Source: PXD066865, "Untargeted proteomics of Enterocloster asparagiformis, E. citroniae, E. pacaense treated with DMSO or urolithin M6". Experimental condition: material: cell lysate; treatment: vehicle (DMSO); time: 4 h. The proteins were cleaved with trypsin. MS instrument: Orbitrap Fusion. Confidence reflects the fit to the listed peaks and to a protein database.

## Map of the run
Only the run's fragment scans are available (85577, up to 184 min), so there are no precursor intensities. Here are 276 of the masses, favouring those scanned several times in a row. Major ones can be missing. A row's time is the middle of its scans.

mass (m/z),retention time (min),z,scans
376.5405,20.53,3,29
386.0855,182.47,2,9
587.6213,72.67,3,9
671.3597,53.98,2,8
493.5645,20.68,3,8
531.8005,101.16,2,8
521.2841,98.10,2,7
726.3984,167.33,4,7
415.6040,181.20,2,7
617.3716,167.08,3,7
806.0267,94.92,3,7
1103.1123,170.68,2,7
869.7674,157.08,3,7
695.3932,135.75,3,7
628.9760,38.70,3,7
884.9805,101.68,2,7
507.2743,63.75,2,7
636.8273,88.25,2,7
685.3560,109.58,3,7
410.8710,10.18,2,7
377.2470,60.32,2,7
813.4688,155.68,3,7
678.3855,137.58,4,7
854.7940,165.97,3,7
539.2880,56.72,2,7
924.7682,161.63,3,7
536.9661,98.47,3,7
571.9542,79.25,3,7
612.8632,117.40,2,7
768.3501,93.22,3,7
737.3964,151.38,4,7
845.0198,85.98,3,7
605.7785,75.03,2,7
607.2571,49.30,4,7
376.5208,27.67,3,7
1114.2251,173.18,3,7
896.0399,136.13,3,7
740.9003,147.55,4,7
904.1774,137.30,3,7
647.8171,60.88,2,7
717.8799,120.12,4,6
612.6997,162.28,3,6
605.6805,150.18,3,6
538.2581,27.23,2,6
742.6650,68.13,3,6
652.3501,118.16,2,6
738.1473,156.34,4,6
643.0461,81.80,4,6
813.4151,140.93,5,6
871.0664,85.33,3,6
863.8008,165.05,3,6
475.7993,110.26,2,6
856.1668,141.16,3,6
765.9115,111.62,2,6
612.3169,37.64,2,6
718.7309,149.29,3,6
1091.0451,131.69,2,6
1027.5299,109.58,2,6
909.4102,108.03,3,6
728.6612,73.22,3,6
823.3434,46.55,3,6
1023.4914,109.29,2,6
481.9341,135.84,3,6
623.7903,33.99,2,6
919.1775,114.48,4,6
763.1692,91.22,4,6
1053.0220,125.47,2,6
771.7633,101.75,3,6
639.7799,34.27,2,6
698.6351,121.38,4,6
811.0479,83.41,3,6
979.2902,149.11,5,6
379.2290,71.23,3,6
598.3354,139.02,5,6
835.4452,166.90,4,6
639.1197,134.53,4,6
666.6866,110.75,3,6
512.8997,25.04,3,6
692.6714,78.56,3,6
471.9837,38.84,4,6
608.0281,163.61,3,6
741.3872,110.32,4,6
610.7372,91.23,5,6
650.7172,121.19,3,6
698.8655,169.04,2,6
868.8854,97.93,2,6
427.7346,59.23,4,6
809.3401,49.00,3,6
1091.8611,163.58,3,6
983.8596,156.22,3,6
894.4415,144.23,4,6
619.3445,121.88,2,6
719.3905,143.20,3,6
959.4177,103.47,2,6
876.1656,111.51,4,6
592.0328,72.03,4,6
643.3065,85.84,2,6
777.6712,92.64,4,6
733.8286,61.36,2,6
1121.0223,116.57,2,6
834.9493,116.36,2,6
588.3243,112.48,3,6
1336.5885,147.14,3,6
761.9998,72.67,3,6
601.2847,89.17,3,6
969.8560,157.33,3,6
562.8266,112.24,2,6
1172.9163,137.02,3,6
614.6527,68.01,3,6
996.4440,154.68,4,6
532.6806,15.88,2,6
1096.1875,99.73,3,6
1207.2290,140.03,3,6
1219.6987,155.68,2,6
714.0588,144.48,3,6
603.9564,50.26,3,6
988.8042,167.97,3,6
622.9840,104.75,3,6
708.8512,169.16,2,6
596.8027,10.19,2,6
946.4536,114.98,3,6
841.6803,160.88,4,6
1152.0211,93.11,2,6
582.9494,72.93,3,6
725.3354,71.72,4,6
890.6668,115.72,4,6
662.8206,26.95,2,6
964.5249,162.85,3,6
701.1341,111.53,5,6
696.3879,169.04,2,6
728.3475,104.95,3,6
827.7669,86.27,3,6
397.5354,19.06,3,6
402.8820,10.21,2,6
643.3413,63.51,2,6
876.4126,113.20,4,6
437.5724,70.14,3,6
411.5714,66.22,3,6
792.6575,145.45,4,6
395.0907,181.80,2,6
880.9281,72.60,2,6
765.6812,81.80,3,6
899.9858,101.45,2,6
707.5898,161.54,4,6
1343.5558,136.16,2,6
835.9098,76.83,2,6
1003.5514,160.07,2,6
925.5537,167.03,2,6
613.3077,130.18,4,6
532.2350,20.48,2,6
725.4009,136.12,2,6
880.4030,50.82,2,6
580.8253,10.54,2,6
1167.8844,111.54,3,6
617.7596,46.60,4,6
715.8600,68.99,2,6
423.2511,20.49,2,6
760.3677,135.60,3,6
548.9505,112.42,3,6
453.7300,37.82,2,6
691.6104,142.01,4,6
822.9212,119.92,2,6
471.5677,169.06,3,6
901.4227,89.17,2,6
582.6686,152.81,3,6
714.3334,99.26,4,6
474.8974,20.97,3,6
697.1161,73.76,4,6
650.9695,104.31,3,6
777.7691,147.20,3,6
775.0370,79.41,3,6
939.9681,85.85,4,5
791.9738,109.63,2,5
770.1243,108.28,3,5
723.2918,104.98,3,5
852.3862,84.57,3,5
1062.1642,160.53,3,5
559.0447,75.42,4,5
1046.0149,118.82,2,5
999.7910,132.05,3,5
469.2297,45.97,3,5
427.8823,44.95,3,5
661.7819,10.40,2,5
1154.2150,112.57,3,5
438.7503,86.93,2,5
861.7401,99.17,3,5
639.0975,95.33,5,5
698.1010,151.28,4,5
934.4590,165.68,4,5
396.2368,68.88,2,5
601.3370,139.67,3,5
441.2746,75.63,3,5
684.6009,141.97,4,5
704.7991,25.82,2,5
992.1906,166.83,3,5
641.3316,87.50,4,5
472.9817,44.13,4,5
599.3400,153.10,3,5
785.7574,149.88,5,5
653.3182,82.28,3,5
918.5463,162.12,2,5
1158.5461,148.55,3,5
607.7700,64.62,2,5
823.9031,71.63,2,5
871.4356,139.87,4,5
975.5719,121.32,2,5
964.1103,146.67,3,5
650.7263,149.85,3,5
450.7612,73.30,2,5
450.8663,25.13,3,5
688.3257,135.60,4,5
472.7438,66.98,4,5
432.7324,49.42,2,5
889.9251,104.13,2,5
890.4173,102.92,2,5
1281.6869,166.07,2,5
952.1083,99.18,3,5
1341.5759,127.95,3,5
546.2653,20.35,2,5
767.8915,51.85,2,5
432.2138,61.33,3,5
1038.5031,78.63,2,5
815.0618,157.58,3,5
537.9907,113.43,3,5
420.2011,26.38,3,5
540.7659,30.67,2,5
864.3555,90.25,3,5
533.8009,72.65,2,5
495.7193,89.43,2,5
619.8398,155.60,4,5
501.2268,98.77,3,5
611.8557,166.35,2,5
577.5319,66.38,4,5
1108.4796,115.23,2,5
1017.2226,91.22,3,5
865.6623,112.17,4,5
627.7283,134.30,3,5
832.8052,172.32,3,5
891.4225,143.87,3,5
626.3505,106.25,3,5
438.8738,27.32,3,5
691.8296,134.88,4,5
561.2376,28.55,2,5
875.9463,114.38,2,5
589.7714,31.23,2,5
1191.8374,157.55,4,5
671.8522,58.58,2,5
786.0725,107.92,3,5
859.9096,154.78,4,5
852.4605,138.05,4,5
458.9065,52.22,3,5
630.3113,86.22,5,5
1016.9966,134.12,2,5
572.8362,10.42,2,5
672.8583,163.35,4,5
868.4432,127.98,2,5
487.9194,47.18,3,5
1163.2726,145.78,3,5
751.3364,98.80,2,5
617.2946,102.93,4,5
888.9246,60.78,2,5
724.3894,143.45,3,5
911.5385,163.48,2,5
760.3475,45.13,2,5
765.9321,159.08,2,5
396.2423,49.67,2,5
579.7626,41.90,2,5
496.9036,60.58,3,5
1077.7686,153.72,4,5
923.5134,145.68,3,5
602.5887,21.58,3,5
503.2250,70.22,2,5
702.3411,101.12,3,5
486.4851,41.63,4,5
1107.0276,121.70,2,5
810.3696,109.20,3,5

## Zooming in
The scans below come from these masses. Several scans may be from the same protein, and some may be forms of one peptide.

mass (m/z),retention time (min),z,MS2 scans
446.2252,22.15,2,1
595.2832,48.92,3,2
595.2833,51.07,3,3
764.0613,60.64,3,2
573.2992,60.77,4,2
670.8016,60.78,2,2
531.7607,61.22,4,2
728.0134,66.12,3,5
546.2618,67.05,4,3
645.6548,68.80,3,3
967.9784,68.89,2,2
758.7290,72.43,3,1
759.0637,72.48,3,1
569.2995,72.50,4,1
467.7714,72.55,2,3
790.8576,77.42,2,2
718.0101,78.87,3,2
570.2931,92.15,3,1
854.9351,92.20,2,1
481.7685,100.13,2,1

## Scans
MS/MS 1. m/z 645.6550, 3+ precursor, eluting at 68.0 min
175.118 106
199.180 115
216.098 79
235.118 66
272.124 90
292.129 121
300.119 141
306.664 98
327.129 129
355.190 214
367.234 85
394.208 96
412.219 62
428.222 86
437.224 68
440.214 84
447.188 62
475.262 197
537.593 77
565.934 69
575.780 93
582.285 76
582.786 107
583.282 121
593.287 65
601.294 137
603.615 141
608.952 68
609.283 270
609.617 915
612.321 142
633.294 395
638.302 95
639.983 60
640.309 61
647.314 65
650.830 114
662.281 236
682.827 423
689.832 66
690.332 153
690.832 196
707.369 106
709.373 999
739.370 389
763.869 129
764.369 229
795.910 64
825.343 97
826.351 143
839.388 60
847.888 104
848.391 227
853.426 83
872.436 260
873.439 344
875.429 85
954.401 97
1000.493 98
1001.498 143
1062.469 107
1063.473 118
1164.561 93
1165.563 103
Interpretation: ENTIIVDGM(+15.99)GDKDTIAAR
Confidence: fairly high
From: Chaperonin GroEL (groL, A0A3E2VRF1, Enterocloster citroniae)
Ion assignments:
- 175.118: y1+
- 216.098: a2+
- 272.124: internal VDG
- 327.129: b3-H2O+
- 440.214: b4-H2O+
- 575.780: y11++
- 601.294: y12-CH4SO++
- 633.294: y12++
- 639.983: precursor-NH3+++
- 650.830: y13-CH4SO++
- 682.827: y13++
- 707.369: y14-CH4SO++
- 739.370: y14++
- 795.910: y15++

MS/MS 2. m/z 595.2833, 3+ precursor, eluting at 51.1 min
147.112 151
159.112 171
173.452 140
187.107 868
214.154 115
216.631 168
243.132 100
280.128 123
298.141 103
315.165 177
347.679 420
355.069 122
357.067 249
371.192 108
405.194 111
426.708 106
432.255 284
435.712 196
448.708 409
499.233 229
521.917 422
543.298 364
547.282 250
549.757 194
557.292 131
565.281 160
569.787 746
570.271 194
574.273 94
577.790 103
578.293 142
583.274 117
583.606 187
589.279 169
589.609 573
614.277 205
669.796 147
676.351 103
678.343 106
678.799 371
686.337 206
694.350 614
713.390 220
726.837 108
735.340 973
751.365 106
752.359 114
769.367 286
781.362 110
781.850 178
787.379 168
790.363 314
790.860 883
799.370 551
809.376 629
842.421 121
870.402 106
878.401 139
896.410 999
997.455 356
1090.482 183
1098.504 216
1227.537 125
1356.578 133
Interpretation: K(+58.01)QIEETTSDFDREK
Confidence: medium
From: Chaperonin GroEL (groL, A0A3E2VRF1, Enterocloster citroniae), if the peptide is right
Ion assignments:
- 147.112: y1+
- 159.112: a1+
- 216.631: y3++
- 243.132: internal IE
- 298.141: b2-NH3+
- 315.165: b2+
- 347.679: y5++
- 371.192: internal QIE
- 405.194: y6++
- 432.255: y3+
- 435.712: b7-H2O++
- 448.708: y7++
- 499.233: y8++
- 547.282: y4+
- 549.757: y9++
- 557.292: b4+
- 589.279: precursor-H2O+++
- 589.609: precursor-NH3+++
- 614.277: y10++
- 669.796: y11-H2O++
- 678.799: y11++
- 686.337: b5+
- 694.350: y5+
- 735.340: y12++
- 769.367: b6-H2O+
- 787.379: b6+
- 790.363: y13-H2O++
- 790.860: y13-NH3++
- 799.370: y13++
- 809.376: y6+
- 878.401: y7-H2O+
- 896.410: y7+
- 997.455: y8+
- 1090.482: b9+
- 1098.504: y9+
- 1227.537: y10+
- 1356.578: y11+

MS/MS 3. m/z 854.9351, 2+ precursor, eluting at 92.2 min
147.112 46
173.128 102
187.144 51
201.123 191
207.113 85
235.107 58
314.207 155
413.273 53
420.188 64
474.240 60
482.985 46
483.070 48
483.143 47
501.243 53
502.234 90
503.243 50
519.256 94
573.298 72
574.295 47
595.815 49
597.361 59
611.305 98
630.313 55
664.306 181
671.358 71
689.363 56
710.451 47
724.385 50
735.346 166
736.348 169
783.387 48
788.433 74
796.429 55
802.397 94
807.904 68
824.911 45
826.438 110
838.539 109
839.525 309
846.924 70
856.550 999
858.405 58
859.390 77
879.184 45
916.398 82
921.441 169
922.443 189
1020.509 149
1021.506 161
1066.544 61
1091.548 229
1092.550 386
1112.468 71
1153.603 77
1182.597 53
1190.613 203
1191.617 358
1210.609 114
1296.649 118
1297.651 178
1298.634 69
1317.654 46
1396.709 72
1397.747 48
Interpretation: GTFNVVAVK(+58.01)APGYGDR
Confidence: medium
From: Chaperonin GroEL (groL, A0A3E2VRF1, Enterocloster citroniae), if the peptide is right
Ion assignments:
- 420.188: b4+
- 501.243: b5-H2O+
- 502.234: b5-NH3+
- 519.256: b5+
- 595.815: y11++
- 664.306: y6+
- 671.358: b7-H2O+
- 689.363: b7+
- 735.346: y7+
- 788.433: b8+
- 826.438: y15++
- 921.441: y8+
- 922.443: y8+ M+1
- 1020.509: y9+
- 1021.506: y9+ M+1
- 1091.548: y10+
- 1190.613: y11+

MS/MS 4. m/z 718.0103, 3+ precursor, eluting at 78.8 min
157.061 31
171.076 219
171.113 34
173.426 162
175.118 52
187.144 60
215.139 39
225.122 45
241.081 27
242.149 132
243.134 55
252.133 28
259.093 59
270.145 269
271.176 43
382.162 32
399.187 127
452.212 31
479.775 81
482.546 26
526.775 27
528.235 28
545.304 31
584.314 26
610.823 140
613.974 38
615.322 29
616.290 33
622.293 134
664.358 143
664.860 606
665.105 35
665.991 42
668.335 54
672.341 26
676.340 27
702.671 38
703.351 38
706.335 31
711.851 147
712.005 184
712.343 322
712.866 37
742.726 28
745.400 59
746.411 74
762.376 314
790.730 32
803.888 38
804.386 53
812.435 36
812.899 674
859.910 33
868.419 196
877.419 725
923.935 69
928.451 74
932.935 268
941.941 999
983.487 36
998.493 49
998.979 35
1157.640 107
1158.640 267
Interpretation: (+27.99)-QIEETTSDFDREKLQER
Confidence: fairly high
From: Chaperonin GroEL (groL, A0A3E2VRF1, Enterocloster citroniae)
Ion assignments:
- 157.061: b1+
- 175.118: y1+
- 215.139: internal IE-CO
- 225.122: internal IE-H2O
- 241.081: internal EE-H2O
- 242.149: a2+
- 243.134: internal IE
- 252.133: b2-H2O+
- 259.093: internal EE
- 270.145: b2+
- 382.162: b3-NH3+
- 399.187: b3+
- 479.775: y7++
- 528.235: b4+
- 545.304: y4+
- 610.823: y9++
- 665.991: y16+++
- 668.335: y10++
- 711.851: y11++
- 712.005: precursor-H2O+++
- 712.343: precursor-H2O+++ M+1
- 762.376: y12++
- 803.888: y13-H2O++
- 804.386: y13-NH3++
- 812.899: y13++
- 868.419: y14-H2O++
- 877.419: y14++
- 932.935: y15-H2O++
- 941.941: y15++
- 998.493: y16++

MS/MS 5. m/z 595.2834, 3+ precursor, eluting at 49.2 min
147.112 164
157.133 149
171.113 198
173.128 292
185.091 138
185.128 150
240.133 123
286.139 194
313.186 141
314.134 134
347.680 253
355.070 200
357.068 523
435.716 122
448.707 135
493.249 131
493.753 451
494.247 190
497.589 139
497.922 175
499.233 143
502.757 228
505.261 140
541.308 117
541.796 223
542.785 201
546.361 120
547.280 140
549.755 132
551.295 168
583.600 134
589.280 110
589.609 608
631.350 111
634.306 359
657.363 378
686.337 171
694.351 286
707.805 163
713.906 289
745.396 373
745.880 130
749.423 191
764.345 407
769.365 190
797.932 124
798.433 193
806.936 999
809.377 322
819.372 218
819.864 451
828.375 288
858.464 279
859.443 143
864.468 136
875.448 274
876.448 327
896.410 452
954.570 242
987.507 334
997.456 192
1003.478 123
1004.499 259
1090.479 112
Interpretation: unassigned

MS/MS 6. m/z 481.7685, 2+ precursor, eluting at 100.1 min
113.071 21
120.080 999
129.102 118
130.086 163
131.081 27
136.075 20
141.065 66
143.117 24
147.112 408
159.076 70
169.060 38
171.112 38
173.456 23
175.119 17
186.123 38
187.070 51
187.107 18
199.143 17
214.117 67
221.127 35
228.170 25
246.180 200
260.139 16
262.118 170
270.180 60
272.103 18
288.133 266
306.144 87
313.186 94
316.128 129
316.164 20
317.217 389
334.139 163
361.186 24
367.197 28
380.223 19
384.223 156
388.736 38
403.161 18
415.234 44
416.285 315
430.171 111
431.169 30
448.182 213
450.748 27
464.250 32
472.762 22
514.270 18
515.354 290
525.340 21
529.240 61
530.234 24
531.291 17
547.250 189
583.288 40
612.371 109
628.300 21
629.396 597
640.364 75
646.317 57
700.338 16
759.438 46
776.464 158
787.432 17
Interpretation: (+27.99)-GTFNVVAVK
Confidence: fairly high
Alternative assignments: GT(+27.99)FNVVAVK [very low]
Localization is not certain.
From: Chaperonin GroEL (groL, A0A3E2VRF1, Enterocloster citroniae)
Ion assignments (best match):
- 120.080: F immonium
- 129.102: y1-H2O+
- 130.086: y1-NH3+
- 143.117: internal VA-CO
- 147.112: y1+
- 159.076: a2+
- 169.060: b2-H2O+
- 171.112: internal VA
- 186.123: internal NV-CO
- 187.070: b2+
- 199.143: internal VV
- 214.117: internal NV
- 228.170: y2-H2O+
- 246.180: y2+
- 262.118: internal FN
- 270.180: internal VVA
- 306.144: a3+
- 313.186: internal NVV
- 316.128: b3-H2O+
- 317.217: y3+
- 334.139: b3+
- 361.186: internal FNV
- 380.223: y7-NH3++
- 384.223: internal NVVA
- 388.736: y7++
- 416.285: y4+
- 430.171: b4-H2O+
- 448.182: b4+
- 472.762: precursor-H2O++
- 515.354: y5+
- 529.240: b5-H2O+
- 547.250: b5+
- 612.371: y6-NH3+
- 629.396: y6+
- 646.317: b6+
- 759.438: y7-NH3+
- 776.464: y7+

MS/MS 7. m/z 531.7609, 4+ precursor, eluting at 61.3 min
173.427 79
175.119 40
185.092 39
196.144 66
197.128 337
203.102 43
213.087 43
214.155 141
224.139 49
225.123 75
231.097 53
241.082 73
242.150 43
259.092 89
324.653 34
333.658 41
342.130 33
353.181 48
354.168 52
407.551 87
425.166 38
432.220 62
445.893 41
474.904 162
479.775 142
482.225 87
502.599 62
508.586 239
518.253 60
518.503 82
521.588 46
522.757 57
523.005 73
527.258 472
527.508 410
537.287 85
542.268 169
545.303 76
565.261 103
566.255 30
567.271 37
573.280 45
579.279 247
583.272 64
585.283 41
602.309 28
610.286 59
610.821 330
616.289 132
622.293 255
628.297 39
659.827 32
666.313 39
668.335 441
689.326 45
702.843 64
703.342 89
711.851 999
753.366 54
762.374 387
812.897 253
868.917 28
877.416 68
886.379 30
Compared with scan 4, the neutral mass is about 27.99 Da lighter. The peaks in common include scan 4's y4+, y7++, y9++, y10++, y11++, y12++, y13++ and y14++. Moved by the same mass: scan 4's b2+ to 242.150.
Interpretation: QIEETTSDFDREKLQER
Confidence: high
From: Chaperonin GroEL (groL, A0A3E2VRF1, Enterocloster citroniae)
Ion assignments:
- 175.119: y1+
- 185.092: internal TT-H2O
- 203.102: internal TT
- 213.087: internal ET-H2O
- 214.155: a2+
- 224.139: b2-H2O+
- 225.123: b2-NH3+
- 231.097: internal ET
- 241.082: internal EE-H2O
- 242.150: b2+
- 259.092: internal EE
- 353.181: b3-H2O+
- 354.168: b3-NH3+
- 407.551: y9+++
- 432.220: y3+
- 445.893: y10+++
- 474.904: y11+++
- 479.775: y7++
- 482.225: b4-H2O+
- 508.586: y12+++
- 527.258: precursor-H2O++++
- 527.508: precursor-NH3++++
- 537.287: y8++
- 542.268: y13+++
- 545.303: y4+
- 583.272: b5-H2O+
- 585.283: y14+++
- 602.309: y9-NH3++
- 610.821: y9++
- 628.297: y15+++
- 659.827: y10-NH3++
- 668.335: y10++
- 702.843: y11-H2O++
- 703.342: y11-NH3++
- 711.851: y11++
- 753.366: y12-H2O++
- 762.374: y12++
- 812.897: y13++
- 877.416: y14++
- 886.379: b8-H2O+

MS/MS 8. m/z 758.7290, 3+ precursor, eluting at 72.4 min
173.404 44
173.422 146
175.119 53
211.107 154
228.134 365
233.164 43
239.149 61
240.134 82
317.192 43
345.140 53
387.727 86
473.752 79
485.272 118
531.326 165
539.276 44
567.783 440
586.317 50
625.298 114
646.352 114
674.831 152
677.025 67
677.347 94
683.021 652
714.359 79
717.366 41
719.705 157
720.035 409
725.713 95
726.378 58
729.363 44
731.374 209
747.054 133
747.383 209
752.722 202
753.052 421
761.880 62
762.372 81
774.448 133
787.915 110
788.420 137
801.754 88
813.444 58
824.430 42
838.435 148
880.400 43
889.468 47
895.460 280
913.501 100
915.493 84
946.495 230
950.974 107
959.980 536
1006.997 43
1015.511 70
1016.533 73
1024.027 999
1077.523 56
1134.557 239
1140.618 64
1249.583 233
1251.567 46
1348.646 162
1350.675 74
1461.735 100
Interpretation: VQKENTIIVDGMGDKDTIAAR
Confidence: high
From: Chaperonin GroEL (groL, A0A3E2VRF1, Enterocloster citroniae)
Ion assignments:
- 175.119: y1+
- 211.107: b2-NH3+
- 228.134: b2+
- 317.192: y3+
- 345.140: internal ENT
- 387.727: y7++
- 473.752: y9++
- 485.272: b4+
- 531.326: y5+
- 539.276: y10++
- 567.783: y11++
- 625.298: y12++
- 646.352: y6+
- 674.831: y13++
- 683.021: y19+++
- 731.374: y14++
- 752.722: precursor-H2O+++
- 753.052: precursor-NH3+++
- 774.448: y7+
- 787.915: y15++
- 788.420: y15++ M+1
- 813.444: b7+
- 838.435: y16++
- 889.468: y8+
- 895.460: y17++
- 946.495: y9+
- 950.974: y18-H2O++
- 959.980: y18++
- 1015.511: y19-NH3++
- 1024.027: y19++
- 1077.523: y10+
- 1134.557: y11+
- 1140.618: b10+
- 1249.583: y12+
- 1348.646: y13+
- 1461.735: y14+

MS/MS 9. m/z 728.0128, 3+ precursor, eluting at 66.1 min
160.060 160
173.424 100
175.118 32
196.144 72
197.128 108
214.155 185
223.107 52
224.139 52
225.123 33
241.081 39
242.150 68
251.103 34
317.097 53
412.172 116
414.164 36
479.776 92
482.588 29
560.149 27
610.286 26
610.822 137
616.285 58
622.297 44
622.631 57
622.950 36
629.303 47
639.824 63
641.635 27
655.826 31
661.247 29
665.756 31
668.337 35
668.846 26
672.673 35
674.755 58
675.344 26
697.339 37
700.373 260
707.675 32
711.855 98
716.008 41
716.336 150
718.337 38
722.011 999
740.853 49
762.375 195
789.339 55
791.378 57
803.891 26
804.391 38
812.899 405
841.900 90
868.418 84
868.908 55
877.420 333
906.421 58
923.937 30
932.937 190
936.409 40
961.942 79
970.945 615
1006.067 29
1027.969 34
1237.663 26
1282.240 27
Interpretation: no peptide assigned

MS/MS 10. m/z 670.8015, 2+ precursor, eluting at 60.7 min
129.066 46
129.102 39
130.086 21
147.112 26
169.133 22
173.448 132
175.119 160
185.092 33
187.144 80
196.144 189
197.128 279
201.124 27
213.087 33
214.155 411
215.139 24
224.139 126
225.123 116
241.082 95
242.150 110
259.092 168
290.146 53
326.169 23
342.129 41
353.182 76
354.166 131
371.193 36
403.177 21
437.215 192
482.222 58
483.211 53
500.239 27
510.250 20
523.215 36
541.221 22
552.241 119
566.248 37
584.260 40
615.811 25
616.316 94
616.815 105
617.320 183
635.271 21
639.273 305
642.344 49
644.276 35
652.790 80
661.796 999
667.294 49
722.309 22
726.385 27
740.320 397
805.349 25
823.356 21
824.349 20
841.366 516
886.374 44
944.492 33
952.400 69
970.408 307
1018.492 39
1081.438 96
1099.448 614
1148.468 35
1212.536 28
Interpretation: QIEETTSDFDR
Confidence: high
From: Chaperonin GroEL (groL, A0A3E2VRF1, Enterocloster citroniae)
Ion assignments:
- 175.119: y1+
- 214.155: a2+
- 224.139: b2-H2O+
- 225.123: b2-NH3+
- 241.082: internal EE-H2O
- 242.150: b2+
- 259.092: internal EE
- 290.146: y2+
- 353.182: b3-H2O+
- 354.166: b3-NH3+
- 371.193: b3+
- 437.215: y3+
- 482.222: b4-H2O+
- 483.211: b4-NH3+
- 500.239: b4+
- 541.221: y9-H2O++
- 552.241: y4+
- 584.260: b5-NH3+
- 639.273: y5+
- 661.796: precursor-H2O++
- 722.309: y6-H2O+
- 740.320: y6+
- 823.356: y7-H2O+
- 824.349: y7-NH3+
- 841.366: y7+
- 886.374: b8-H2O+
- 952.400: y8-H2O+
- 970.408: y8+
- 1081.438: y9-H2O+
- 1099.448: y9+
- 1148.468: b10-H2O+
- 1212.536: y10+

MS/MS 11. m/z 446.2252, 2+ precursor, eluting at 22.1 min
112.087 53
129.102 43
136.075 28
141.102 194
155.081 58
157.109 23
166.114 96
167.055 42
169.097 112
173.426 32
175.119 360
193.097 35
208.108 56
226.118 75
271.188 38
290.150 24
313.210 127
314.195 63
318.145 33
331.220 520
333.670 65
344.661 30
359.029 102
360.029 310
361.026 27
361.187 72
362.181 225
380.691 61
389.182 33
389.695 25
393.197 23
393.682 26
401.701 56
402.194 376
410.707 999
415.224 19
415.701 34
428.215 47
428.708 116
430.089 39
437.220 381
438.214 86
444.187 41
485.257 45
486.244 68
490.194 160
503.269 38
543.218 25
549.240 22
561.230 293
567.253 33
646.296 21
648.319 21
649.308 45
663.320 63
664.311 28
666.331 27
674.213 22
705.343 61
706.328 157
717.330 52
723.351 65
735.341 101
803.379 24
Interpretation: APGYGDRR
Confidence: high
From: Chaperonin GroEL (groL, A0A3E2VRF1, Enterocloster citroniae)
Ion assignments:
- 112.087: R-NH3 immonium
- 136.075: Y immonium
- 141.102: a2+
- 155.081: internal PG
- 157.109: y1-H2O+
- 169.097: b2+
- 175.119: y1+
- 208.108: b3-H2O+
- 226.118: b3+
- 313.210: y2-H2O+
- 314.195: y2-NH3+
- 318.145: internal PGY
- 331.220: y2+
- 333.670: y5++
- 361.187: a4+
- 362.181: y6++
- 389.182: b4+
- 401.701: y7-H2O++
- 402.194: y7-NH3++
- 410.707: y7++
- 437.220: precursor-H2O++
- 485.257: y4-H2O+
- 486.244: y4-NH3+
- 490.194: internal PGYGD
- 503.269: y4+
- 543.218: b6-H2O+
- 561.230: b6+
- 646.296: internal PGYGDR
- 648.319: y5-H2O+
- 649.308: y5-NH3+
- 666.331: y5+
- 705.343: y6-H2O+
- 706.328: y6-NH3+
- 717.330: b7+
- 723.351: y6+
- 803.379: y7-NH3+

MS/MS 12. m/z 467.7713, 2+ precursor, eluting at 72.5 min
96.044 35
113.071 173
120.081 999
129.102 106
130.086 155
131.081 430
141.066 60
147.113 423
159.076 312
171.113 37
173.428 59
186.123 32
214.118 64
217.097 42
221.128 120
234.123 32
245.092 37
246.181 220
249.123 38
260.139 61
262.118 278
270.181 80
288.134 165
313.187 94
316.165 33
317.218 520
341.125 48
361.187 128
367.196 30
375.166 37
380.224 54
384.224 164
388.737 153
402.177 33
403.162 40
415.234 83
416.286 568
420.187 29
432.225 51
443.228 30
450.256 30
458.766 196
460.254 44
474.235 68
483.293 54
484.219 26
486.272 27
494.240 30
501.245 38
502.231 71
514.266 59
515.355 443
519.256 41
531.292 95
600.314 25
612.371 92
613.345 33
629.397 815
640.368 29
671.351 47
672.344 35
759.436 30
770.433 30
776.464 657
Compared with scan 6, this peptide measures about 27.99 Da lighter. Recurring here: scan 6's y1+, y2+, y3+, y4+, y5+, y6+, y7+ and y7++. Shifted by that mass: that scan's b2+ to 159.076, b4+ to 420.187, b5+ to 519.256.
Interpretation: GTFNVVAVK
Confidence: high
From: Chaperonin GroEL (groL, A0A3E2VRF1, Enterocloster citroniae)
Ion assignments:
- 120.081: F immonium
- 129.102: y1-H2O+
- 130.086: y1-NH3+
- 131.081: a2+
- 141.066: b2-H2O+
- 147.113: y1+
- 159.076: b2+
- 171.113: internal VA
- 186.123: internal NV-CO
- 214.118: internal NV
- 221.128: internal TF-CO
- 234.123: internal FN-CO
- 246.181: y2+
- 249.123: internal TF
- 262.118: internal FN
- 270.181: internal VVA
- 288.134: b3-H2O+
- 313.187: internal NVV
- 317.218: y3+
- 361.187: internal FNV
- 380.224: y7-NH3++
- 384.224: internal NVVA
- 388.737: y7++
- 402.177: b4-H2O+
- 403.162: b4-NH3+
- 416.286: y4+
- 420.187: b4+
- 458.766: precursor-H2O++
- 460.254: internal FNVV
- 501.245: b5-H2O+
- 502.231: b5-NH3+
- 515.355: y5+
- 519.256: b5+
- 600.314: b6-H2O+
- 612.371: y6-NH3+
- 629.397: y6+
- 671.351: b7-H2O+
- 759.436: y7-NH3+
- 776.464: y7+

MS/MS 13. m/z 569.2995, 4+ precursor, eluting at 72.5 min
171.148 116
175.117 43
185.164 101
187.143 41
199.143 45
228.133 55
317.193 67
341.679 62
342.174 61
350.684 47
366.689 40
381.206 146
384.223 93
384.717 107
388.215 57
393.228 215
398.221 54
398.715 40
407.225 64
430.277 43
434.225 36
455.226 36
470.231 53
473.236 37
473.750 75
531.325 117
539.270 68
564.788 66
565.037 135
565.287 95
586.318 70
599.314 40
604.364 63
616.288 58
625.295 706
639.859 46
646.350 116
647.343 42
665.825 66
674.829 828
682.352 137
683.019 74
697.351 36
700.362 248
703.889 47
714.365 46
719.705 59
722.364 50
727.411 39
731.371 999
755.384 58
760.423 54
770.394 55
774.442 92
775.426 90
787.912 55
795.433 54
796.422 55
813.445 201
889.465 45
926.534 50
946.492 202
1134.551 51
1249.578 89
The same neutral mass as scan 8, at another charge and at about the same time. The peaks in common include scan 8's y10++, y11+, y12+, y12++, y13++, y14++, y15++ and y19+++.
Interpretation: VQKENTIIVDGMGDKDTIAAR
Confidence: high
From: Chaperonin GroEL (groL, A0A3E2VRF1, Enterocloster citroniae)
Ion assignments:
- 175.117: y1+
- 228.133: b2+
- 317.193: y3+
- 341.679: b6-H2O++
- 342.174: b6-NH3++
- 350.684: b6++
- 398.221: b7-H2O++
- 398.715: b7-NH3++
- 407.225: b7++
- 430.277: y4+
- 473.236: internal KENT
- 473.750: y9++
- 531.325: y5+
- 539.270: y10++
- 565.037: precursor-NH3++++
- 565.287: precursor-NH3++++ M+1
- 599.314: b5+
- 616.288: y12-H2O++
- 625.295: y12++
- 646.350: y6+
- 665.825: y13-H2O++
- 674.829: y13++
- 682.352: b6-H2O+
- 683.019: y19+++
- 700.362: b6+
- 722.364: y14-H2O++
- 731.371: y14++
- 774.442: y7+
- 787.912: y15++
- 795.433: b7-H2O+
- 796.422: b7-NH3+
- 813.445: b7+
- 889.465: y8+
- 926.534: b8+
- 946.492: y9+
- 1134.551: y11+
- 1249.578: y12+

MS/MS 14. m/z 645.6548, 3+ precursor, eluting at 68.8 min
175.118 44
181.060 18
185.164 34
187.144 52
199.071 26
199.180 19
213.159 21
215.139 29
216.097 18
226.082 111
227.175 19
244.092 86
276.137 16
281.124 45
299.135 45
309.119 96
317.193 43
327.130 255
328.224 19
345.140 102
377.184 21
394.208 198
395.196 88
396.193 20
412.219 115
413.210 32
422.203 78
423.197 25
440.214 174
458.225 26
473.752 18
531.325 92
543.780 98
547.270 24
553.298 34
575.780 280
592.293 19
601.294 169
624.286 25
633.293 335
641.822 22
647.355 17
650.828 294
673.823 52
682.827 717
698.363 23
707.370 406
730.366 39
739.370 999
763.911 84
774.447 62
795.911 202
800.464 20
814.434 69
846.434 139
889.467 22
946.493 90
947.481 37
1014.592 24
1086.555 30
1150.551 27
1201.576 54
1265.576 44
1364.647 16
Same precursor as scan 1. Shared peaks include that scan's y1+, y11++, y12++, y13++, y14++ and y15++.
Interpretation: ENTIIVDGM(+15.99)GDKDTIAAR
Confidence: high
From: Chaperonin GroEL (groL, A0A3E2VRF1, Enterocloster citroniae)
Ion assignments:
- 175.118: y1+
- 185.164: internal IV-CO
- 187.144: internal TI-CO
- 199.180: internal II-CO
- 213.159: internal IV
- 215.139: internal TI
- 216.097: a2+
- 226.082: b2-H2O+
- 227.175: internal II
- 244.092: b2+
- 317.193: y3+
- 327.130: b3-H2O+
- 328.224: internal TII
- 345.140: b3+
- 440.214: b4-H2O+
- 458.225: b4+
- 473.752: y9++
- 531.325: y5+
- 543.780: y11-CH4SO++
- 547.270: y10++
- 553.298: b5-H2O+
- 575.780: y11++
- 601.294: y12-CH4SO++
- 624.286: y12-H2O++
- 633.293: y12++
- 650.828: y13-CH4SO++
- 673.823: y13-H2O++
- 682.827: y13++
- 707.370: y14-CH4SO++
- 730.366: y14-H2O++
- 739.370: y14++
- 763.911: y15-CH4SO++
- 774.447: y7+
- 795.911: y15++
- 814.434: y16-CH4SO++
- 846.434: y16++
- 889.467: y8+
- 946.493: y9+
- 1086.555: y11-CH4SO+
- 1150.551: y11+
- 1201.576: y12-CH4SO+
- 1265.576: y12+
- 1364.647: y13+

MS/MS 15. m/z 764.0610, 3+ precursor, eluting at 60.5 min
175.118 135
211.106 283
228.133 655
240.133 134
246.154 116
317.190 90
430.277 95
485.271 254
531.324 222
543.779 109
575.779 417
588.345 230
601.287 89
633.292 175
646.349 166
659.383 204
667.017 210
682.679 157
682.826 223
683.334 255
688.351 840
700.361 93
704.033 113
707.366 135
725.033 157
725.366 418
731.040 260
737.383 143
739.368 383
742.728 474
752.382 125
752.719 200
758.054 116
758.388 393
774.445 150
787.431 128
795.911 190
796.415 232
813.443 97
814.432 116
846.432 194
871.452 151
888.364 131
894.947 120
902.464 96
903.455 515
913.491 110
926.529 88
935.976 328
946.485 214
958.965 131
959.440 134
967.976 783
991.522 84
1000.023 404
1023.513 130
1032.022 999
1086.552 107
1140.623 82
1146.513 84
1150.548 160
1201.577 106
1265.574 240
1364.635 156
Against scan 13, the neutral mass is about 15.99 Da heavier. Shared peaks include that scan's b8+, y1+, y3+, y4+, y5+, y6+, y7+ and y9+. Shifted by that mass, divided by the ion's charge: that scan's y11+ to 1150.548, y12+ to 1265.574, y12++ to 633.292, y13++ to 682.826, y14++ to 739.368.
Interpretation: VQKENTIIVDGM(+15.99)GDKDTIAAR
Confidence: high
From: Chaperonin GroEL (groL, A0A3E2VRF1, Enterocloster citroniae)
Ion assignments:
- 175.118: y1+
- 211.106: b2-NH3+
- 228.133: b2+
- 246.154: y2+
- 317.190: y3+
- 430.277: y4+
- 485.271: b4+
- 531.324: y5+
- 543.779: y11-CH4SO++
- 575.779: y11++
- 633.292: y12++
- 646.349: y6+
- 682.826: y13++
- 683.334: b6-NH3+
- 688.351: y19+++
- 700.361: b6+
- 707.366: y14-CH4SO++
- 731.040: y20+++
- 739.368: y14++
- 742.728: precursor-CH4SO+++
- 758.054: precursor-H2O+++
- 758.388: precursor-NH3+++
- 774.445: y7+
- 795.911: y15++
- 796.415: b7-NH3+
- 813.443: b7+
- 814.432: y16-CH4SO++
- 846.432: y16++
- 871.452: y17-CH4SO++
- 894.947: y17-NH3++
- 903.455: y17++
- 926.529: b8+
- 935.976: y18-CH4SO++
- 946.485: y9+
- 958.965: y18-H2O++
- 967.976: y18++
- 1000.023: y19-CH4SO++
- 1023.513: y19-NH3++
- 1032.022: y19++
- 1086.552: y11-CH4SO+
- 1140.623: b10+
- 1150.548: y11+
- 1201.577: y12-CH4SO+
- 1265.574: y12+
- 1364.635: y13+

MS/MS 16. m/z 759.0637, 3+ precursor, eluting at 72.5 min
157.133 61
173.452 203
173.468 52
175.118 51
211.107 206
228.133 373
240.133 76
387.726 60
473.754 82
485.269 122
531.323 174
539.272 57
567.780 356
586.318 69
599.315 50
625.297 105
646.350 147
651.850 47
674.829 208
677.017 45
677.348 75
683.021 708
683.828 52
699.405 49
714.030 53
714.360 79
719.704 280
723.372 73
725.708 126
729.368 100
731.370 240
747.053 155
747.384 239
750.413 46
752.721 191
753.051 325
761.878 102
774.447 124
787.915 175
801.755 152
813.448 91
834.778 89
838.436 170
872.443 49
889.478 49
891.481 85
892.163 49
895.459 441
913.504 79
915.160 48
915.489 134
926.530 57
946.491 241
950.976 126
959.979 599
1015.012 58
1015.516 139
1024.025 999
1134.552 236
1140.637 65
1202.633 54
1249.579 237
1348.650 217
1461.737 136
Interpretation: VQKENTIIVDGMGDKDTIAAR picked at isotope +1
Confidence: high
From: Chaperonin GroEL (groL, A0A3E2VRF1, Enterocloster citroniae)
Ion assignments:
- 175.118: y1+
- 211.107: b2-NH3+
- 228.133: b2+
- 387.726: y7++
- 473.754: y9++
- 485.269: b4+
- 531.323: y5+
- 539.272: y10++
- 567.780: y11++
- 599.315: b5+
- 625.297: y12++
- 646.350: y6+
- 674.829: y13++
- 683.021: y19+++
- 725.708: y20+++
- 731.370: y14++
- 752.721: precursor-H2O+++
- 753.051: precursor-NH3+++
- 774.447: y7+
- 787.915: y15++
- 813.448: b7+
- 838.436: y16++
- 872.443: b16++
- 889.478: y8+
- 895.459: y17++
- 926.530: b8+
- 946.491: y9+
- 950.976: y18-H2O++
- 959.979: y18++
- 1015.012: b19++
- 1015.516: y19-NH3++
- 1024.025: y19++
- 1134.552: y11+
- 1140.637: b10+
- 1249.579: y12+
- 1348.650: y13+
- 1461.737: y14+

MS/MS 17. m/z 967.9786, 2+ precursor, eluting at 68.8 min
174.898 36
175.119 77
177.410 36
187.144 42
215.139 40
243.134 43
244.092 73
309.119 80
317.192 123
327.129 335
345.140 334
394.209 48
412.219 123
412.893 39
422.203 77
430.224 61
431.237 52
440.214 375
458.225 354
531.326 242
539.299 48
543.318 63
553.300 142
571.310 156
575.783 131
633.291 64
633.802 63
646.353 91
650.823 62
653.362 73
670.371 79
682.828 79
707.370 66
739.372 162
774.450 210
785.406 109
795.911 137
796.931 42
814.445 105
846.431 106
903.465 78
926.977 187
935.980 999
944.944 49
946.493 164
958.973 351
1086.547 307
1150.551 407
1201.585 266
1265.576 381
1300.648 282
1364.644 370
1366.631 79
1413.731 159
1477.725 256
Same neutral mass as scan 14, in a different charge state and at about the same time. The peaks in common include scan 14's y11++, y12+, y12++, y13+, y13++, y14++, y15++ and y16++.
Interpretation: ENTIIVDGM(+15.99)GDKDTIAAR
Confidence: high
From: Chaperonin GroEL (groL, A0A3E2VRF1, Enterocloster citroniae)
Ion assignments:
- 175.119: y1+
- 187.144: internal TI-CO
- 215.139: internal TI
- 244.092: b2+
- 317.192: y3+
- 327.129: b3-H2O+
- 345.140: b3+
- 440.214: b4-H2O+
- 458.225: b4+
- 531.326: y5+
- 553.300: b5-H2O+
- 571.310: b5+
- 575.783: y11++
- 633.291: y12++
- 646.353: y6+
- 650.823: y13-CH4SO++
- 670.371: b6+
- 682.828: y13++
- 707.370: y14-CH4SO++
- 739.372: y14++
- 774.450: y7+
- 785.406: b7+
- 795.911: y15++
- 846.431: y16++
- 903.465: y17++
- 935.980: precursor-CH4SO++
- 946.493: y9+
- 958.973: precursor-H2O++
- 1086.547: y11-CH4SO+
- 1150.551: y11+
- 1201.585: y12-CH4SO+
- 1265.576: y12+
- 1300.648: y13-CH4SO+
- 1364.644: y13+
- 1413.731: y14-CH4SO+
- 1477.725: y14+

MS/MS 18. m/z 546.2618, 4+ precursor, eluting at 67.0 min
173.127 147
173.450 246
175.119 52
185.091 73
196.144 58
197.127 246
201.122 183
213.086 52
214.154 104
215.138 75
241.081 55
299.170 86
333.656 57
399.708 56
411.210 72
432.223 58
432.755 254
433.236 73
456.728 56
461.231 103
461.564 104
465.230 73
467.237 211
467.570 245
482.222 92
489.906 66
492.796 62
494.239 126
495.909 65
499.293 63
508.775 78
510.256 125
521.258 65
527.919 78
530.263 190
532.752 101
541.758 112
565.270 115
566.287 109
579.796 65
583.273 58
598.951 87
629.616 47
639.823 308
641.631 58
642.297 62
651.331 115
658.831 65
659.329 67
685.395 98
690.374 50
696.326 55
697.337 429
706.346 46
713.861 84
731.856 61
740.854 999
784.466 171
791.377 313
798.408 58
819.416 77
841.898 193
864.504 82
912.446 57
Relative to scan 7, this peptide measures about 58.00 Da heavier. Recurring here: that scan's y1+ and y3+. Shifted by that mass, divided by the ion's charge: scan 7's y7++ to 508.775, y8++ to 566.287, y9++ to 639.823, y10++ to 697.337, y10+++ to 465.230.
Interpretation: QIEETTSDFDREK(+58.01)LQER
Confidence: medium
From: Chaperonin GroEL (groL, A0A3E2VRF1, Enterocloster citroniae), if the peptide is right
Ion assignments:
- 175.119: y1+
- 214.154: a2+
- 432.223: y3+
- 465.230: y10+++
- 482.222: b4-H2O+
- 494.239: y11+++
- 508.775: y7++
- 527.919: y12+++
- 541.758: precursor-H2O++++
- 566.287: y8++
- 583.273: b5-H2O+
- 639.823: y9++
- 697.337: y10++
- 731.856: y11-H2O++
- 740.854: y11++
- 791.377: y12++
- 841.898: y13++

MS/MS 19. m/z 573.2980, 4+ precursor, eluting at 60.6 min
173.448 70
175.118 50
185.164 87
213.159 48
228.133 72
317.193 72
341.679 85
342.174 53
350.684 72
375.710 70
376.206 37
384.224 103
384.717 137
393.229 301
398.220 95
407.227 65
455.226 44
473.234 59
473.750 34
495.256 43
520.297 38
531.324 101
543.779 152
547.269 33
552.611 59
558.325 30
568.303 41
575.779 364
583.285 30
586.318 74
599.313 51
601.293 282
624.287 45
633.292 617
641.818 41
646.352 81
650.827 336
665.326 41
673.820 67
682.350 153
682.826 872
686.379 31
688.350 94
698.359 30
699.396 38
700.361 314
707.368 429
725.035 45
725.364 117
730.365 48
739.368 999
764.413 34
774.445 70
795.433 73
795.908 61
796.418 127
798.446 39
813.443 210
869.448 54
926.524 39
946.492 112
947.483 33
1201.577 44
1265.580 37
The same neutral mass as scan 15, at another charge and at about the same time. Recurring here: that scan's y9+, y11++, y12+, y12++, y13++, y14++, y15++ and y19+++.
Interpretation: VQKENTIIVDGM(+15.99)GDKDTIAAR
Confidence: high
From: Chaperonin GroEL (groL, A0A3E2VRF1, Enterocloster citroniae)
Ion assignments:
- 175.118: y1+
- 185.164: internal IV-CO
- 213.159: internal IV
- 228.133: b2+
- 317.193: y3+
- 341.679: b6-H2O++
- 342.174: b6-NH3++
- 350.684: b6++
- 398.220: b7-H2O++
- 407.227: b7++
- 473.234: internal KENT
- 473.750: y9++
- 531.324: y5+
- 543.779: y11-CH4SO++
- 547.269: y10++
- 575.779: y11++
- 599.313: b5+
- 601.293: y12-CH4SO++
- 624.287: y12-H2O++
- 633.292: y12++
- 646.352: y6+
- 650.827: y13-CH4SO++
- 673.820: y13-H2O++
- 682.350: b19+++
- 682.826: y13++
- 688.350: y19+++
- 700.361: b6+
- 707.368: y14-CH4SO++
- 730.365: y14-H2O++
- 739.368: y14++
- 774.445: y7+
- 795.433: b7-H2O+
- 795.908: y15++
- 796.418: b7-NH3+
- 813.443: b7+
- 926.524: b8+
- 946.492: y9+
- 1201.577: y12-CH4SO+
- 1265.580: y12+

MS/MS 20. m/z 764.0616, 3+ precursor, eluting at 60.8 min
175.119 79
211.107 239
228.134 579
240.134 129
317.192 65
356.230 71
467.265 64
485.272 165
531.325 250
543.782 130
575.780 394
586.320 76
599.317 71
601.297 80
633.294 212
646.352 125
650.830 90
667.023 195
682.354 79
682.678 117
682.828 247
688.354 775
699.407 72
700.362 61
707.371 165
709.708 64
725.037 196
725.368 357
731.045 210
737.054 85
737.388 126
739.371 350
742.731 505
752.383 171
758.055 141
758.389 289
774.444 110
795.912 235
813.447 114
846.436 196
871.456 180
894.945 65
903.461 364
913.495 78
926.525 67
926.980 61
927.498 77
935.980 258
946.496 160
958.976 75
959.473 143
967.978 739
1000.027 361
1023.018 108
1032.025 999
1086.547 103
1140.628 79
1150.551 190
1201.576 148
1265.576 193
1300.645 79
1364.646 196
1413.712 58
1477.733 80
Same neutral mass as scan 19, at another charge and at about the same time. Shared peaks include scan 19's y9+, y11++, y12+, y12++, y13++, y14++, y15++ and y19+++.
Interpretation: VQKENTIIVDGM(+15.99)GDKDTIAAR
Confidence: high
From: Chaperonin GroEL (groL, A0A3E2VRF1, Enterocloster citroniae)
Ion assignments:
- 175.119: y1+
- 211.107: b2-NH3+
- 228.134: b2+
- 317.192: y3+
- 356.230: b3+
- 467.265: b4-H2O+
- 485.272: b4+
- 531.325: y5+
- 543.782: y11-CH4SO++
- 575.780: y11++
- 599.317: b5+
- 601.297: y12-CH4SO++
- 633.294: y12++
- 646.352: y6+
- 650.830: y13-CH4SO++
- 682.354: b6-H2O+
- 682.828: y13++
- 688.354: y19+++
- 700.362: b6+
- 707.371: y14-CH4SO++
- 739.371: y14++
- 742.731: precursor-CH4SO+++
- 758.055: precursor-H2O+++
- 758.389: precursor-NH3+++
- 774.444: y7+
- 795.912: y15++
- 813.447: b7+
- 846.436: y16++
- 871.456: y8-H2O+
- 894.945: y17-NH3++
- 903.461: y17++
- 926.525: b8+
- 935.980: y18-CH4SO++
- 946.496: y9+
- 958.976: y18-H2O++
- 959.473: y18-NH3++
- 967.978: y18++
- 1000.027: y19-CH4SO++
- 1023.018: b19++
- 1032.025: y19++
- 1086.547: y11-CH4SO+
- 1140.628: b10+
- 1150.551: y11+
- 1201.576: y12-CH4SO+
- 1265.576: y12+
- 1300.645: y13-CH4SO+
- 1364.646: y13+
- 1477.733: y14+

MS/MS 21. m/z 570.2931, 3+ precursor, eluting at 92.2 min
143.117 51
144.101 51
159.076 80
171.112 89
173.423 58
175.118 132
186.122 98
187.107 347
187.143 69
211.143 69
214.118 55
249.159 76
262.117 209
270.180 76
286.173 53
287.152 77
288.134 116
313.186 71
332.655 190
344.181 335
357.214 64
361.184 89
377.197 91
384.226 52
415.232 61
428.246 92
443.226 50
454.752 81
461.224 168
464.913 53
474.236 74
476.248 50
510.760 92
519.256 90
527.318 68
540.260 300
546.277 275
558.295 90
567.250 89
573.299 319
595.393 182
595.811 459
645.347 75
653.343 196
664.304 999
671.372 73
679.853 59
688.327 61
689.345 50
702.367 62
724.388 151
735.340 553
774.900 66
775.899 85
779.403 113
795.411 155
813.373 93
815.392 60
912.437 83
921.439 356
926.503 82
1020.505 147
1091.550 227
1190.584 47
Compared with scan 12, this peptide measures about 774.33 Da heavier. Recurring here: scan 12's b2+ and b5+. Moved by the same mass, divided by the ion's charge: that scan's y1+ to 921.439 (y8+ here), y2+ to 1020.505 (y9+ here), y3+ to 1091.550 (y10+ here), y7++ to 775.899 (y14++ here).
Interpretation: GTFNVVAVK(+58.01)APGYGDR
Confidence: medium
From: Chaperonin GroEL (groL, A0A3E2VRF1, Enterocloster citroniae), if the peptide is right
Ion assignments:
- 143.117: internal VA-CO
- 159.076: b2+
- 171.112: internal VA
- 175.118: y1+
- 186.122: internal NV-CO
- 214.118: internal NV
- 262.117: internal FN
- 270.180: internal VVA
- 286.173: internal VK(+58.01)
- 288.134: b3-H2O+
- 313.186: internal NVV
- 332.655: y6++
- 357.214: internal AVK(+58.01)
- 361.184: internal FNV
- 384.226: internal NVVA
- 428.246: internal AVK(+58.01)A
- 461.224: y8++
- 510.760: y9++
- 519.256: b5+
- 546.277: y10++
- 567.250: y5+
- 595.811: y11++
- 645.347: y12++
- 664.304: y6+
- 702.367: y13++
- 735.340: y7+
- 775.899: y14++
- 921.439: y8+
- 1020.505: y9+
- 1091.550: y10+

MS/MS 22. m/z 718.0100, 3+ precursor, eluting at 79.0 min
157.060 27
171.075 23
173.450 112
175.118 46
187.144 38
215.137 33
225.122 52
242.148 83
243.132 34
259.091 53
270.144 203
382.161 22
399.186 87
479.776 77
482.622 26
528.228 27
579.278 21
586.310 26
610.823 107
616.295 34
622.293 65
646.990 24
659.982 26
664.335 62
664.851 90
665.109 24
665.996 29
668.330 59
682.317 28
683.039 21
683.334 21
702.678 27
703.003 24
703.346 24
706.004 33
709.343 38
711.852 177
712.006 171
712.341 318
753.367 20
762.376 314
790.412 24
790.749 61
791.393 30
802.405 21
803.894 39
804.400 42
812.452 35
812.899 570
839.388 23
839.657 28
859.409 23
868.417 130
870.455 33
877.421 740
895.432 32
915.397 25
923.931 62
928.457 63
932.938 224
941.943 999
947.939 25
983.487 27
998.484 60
Same precursor as scan 4 and at about the same time. Shared peaks include scan 4's y10++, y11++, y12++, y13++, y14++, y15++, y16++ and y16+++.
Interpretation: (+27.99)-QIEETTSDFDREKLQER
Confidence: fairly high
From: Chaperonin GroEL (groL, A0A3E2VRF1, Enterocloster citroniae)
Ion assignments:
- 157.060: b1+
- 175.118: y1+
- 215.137: internal IE-CO
- 225.122: internal IE-H2O
- 242.148: a2+
- 243.132: internal IE
- 259.091: internal EE
- 270.144: b2+
- 382.161: b3-NH3+
- 399.186: b3+
- 479.776: y7++
- 528.228: b4+
- 610.823: y9++
- 665.996: y16+++
- 668.330: y10++
- 703.346: y11-NH3++
- 711.852: y11++
- 712.006: precursor-H2O+++
- 712.341: precursor-NH3+++
- 753.367: y12-H2O++
- 762.376: y12++
- 803.894: y13-H2O++
- 804.400: y13-H2O++ M+1
- 812.899: y13++
- 868.417: y14-H2O++
- 877.421: y14++
- 932.938: y15-H2O++
- 941.943: y15++
- 998.484: y16++

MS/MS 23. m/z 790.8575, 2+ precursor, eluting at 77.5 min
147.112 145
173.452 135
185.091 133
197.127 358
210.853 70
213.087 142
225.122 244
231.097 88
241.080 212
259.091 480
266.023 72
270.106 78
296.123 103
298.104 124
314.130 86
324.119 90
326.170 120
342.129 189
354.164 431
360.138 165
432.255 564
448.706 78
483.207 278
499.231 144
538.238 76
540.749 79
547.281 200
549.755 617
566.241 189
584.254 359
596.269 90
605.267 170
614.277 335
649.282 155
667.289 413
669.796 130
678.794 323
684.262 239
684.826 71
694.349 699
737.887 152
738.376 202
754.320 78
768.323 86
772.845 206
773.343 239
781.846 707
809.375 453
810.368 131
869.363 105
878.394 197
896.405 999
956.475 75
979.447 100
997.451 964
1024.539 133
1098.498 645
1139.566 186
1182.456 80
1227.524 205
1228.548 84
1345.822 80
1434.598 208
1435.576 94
Interpretation: (-17.03)-QIEETTSDFDREK
Confidence: high
From: Chaperonin GroEL (groL, A0A3E2VRF1, Enterocloster citroniae)
Ion assignments:
- 147.112: y1+
- 197.127: a2+
- 213.087: internal ET-H2O
- 225.122: b2+
- 231.097: internal ET
- 241.080: internal EE-H2O
- 259.091: internal EE
- 326.170: a3+
- 342.129: internal EET-H2O
- 354.164: b3+
- 360.138: internal EET
- 432.255: y3+
- 448.706: y7++
- 483.207: b4+
- 499.231: y8++
- 540.749: y9-H2O++
- 547.281: y4+
- 549.755: y9++
- 566.241: b5-H2O+
- 584.254: b5+
- 605.267: y10-H2O++
- 614.277: y10++
- 667.289: b6-H2O+
- 669.796: y11-H2O++
- 678.794: y11++
- 694.349: y5+
- 754.320: b7-H2O+
- 781.846: precursor-H2O++
- 809.375: y6+
- 878.394: y7-H2O+
- 896.405: y7+
- 979.447: y8-H2O+
- 997.451: y8+
- 1098.498: y9+
- 1434.598: b12+

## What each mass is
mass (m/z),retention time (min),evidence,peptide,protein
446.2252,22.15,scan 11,APGYGDRR,groL
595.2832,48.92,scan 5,no label,-
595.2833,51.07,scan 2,K(+58.01)QIEETTSDFDREK (uncertain),"groL, if the peptide is right"
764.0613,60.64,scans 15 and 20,VQKENTIIVDGM(+15.99)GDKDTIAAR,groL
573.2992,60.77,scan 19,VQKENTIIVDGM(+15.99)GDKDTIAAR,groL
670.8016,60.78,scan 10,QIEETTSDFDR,groL
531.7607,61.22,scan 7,QIEETTSDFDREKLQER,groL
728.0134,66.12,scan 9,no label,-
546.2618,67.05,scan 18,QIEETTSDFDREK(+58.01)LQER (uncertain),"groL, if the peptide is right"
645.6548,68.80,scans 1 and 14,ENTIIVDGM(+15.99)GDKDTIAAR,groL
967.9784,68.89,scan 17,ENTIIVDGM(+15.99)GDKDTIAAR,groL
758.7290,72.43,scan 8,VQKENTIIVDGMGDKDTIAAR,groL
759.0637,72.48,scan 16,VQKENTIIVDGMGDKDTIAAR picked at isotope +1,groL
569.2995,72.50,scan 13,VQKENTIIVDGMGDKDTIAAR,groL
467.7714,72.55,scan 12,GTFNVVAVK,groL
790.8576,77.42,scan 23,(-17.03)-QIEETTSDFDREK,groL
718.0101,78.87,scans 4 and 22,(+27.99)-QIEETTSDFDREKLQER,groL
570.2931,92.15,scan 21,GTFNVVAVK(+58.01)APGYGDR (uncertain),"groL, if the peptide is right"
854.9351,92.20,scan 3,GTFNVVAVK(+58.01)APGYGDR (uncertain),"groL, if the peptide is right"
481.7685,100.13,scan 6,(+27.99)-GTFNVVAVK (site uncertain),groL

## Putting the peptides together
- Scans 1, 4, 6, 7, 8, 10, 11, 12, 13, 14, 15, 16, 17, 19, 20, 22 and 23: 7 peptides of Chaperonin GroEL (groL, A0A3E2VRF1, Enterocloster citroniae). These scans cover residues 267-283, 323-343 and 350-366 of its 540 residues. Scans 2, 3, 18 and 21 may belong here too.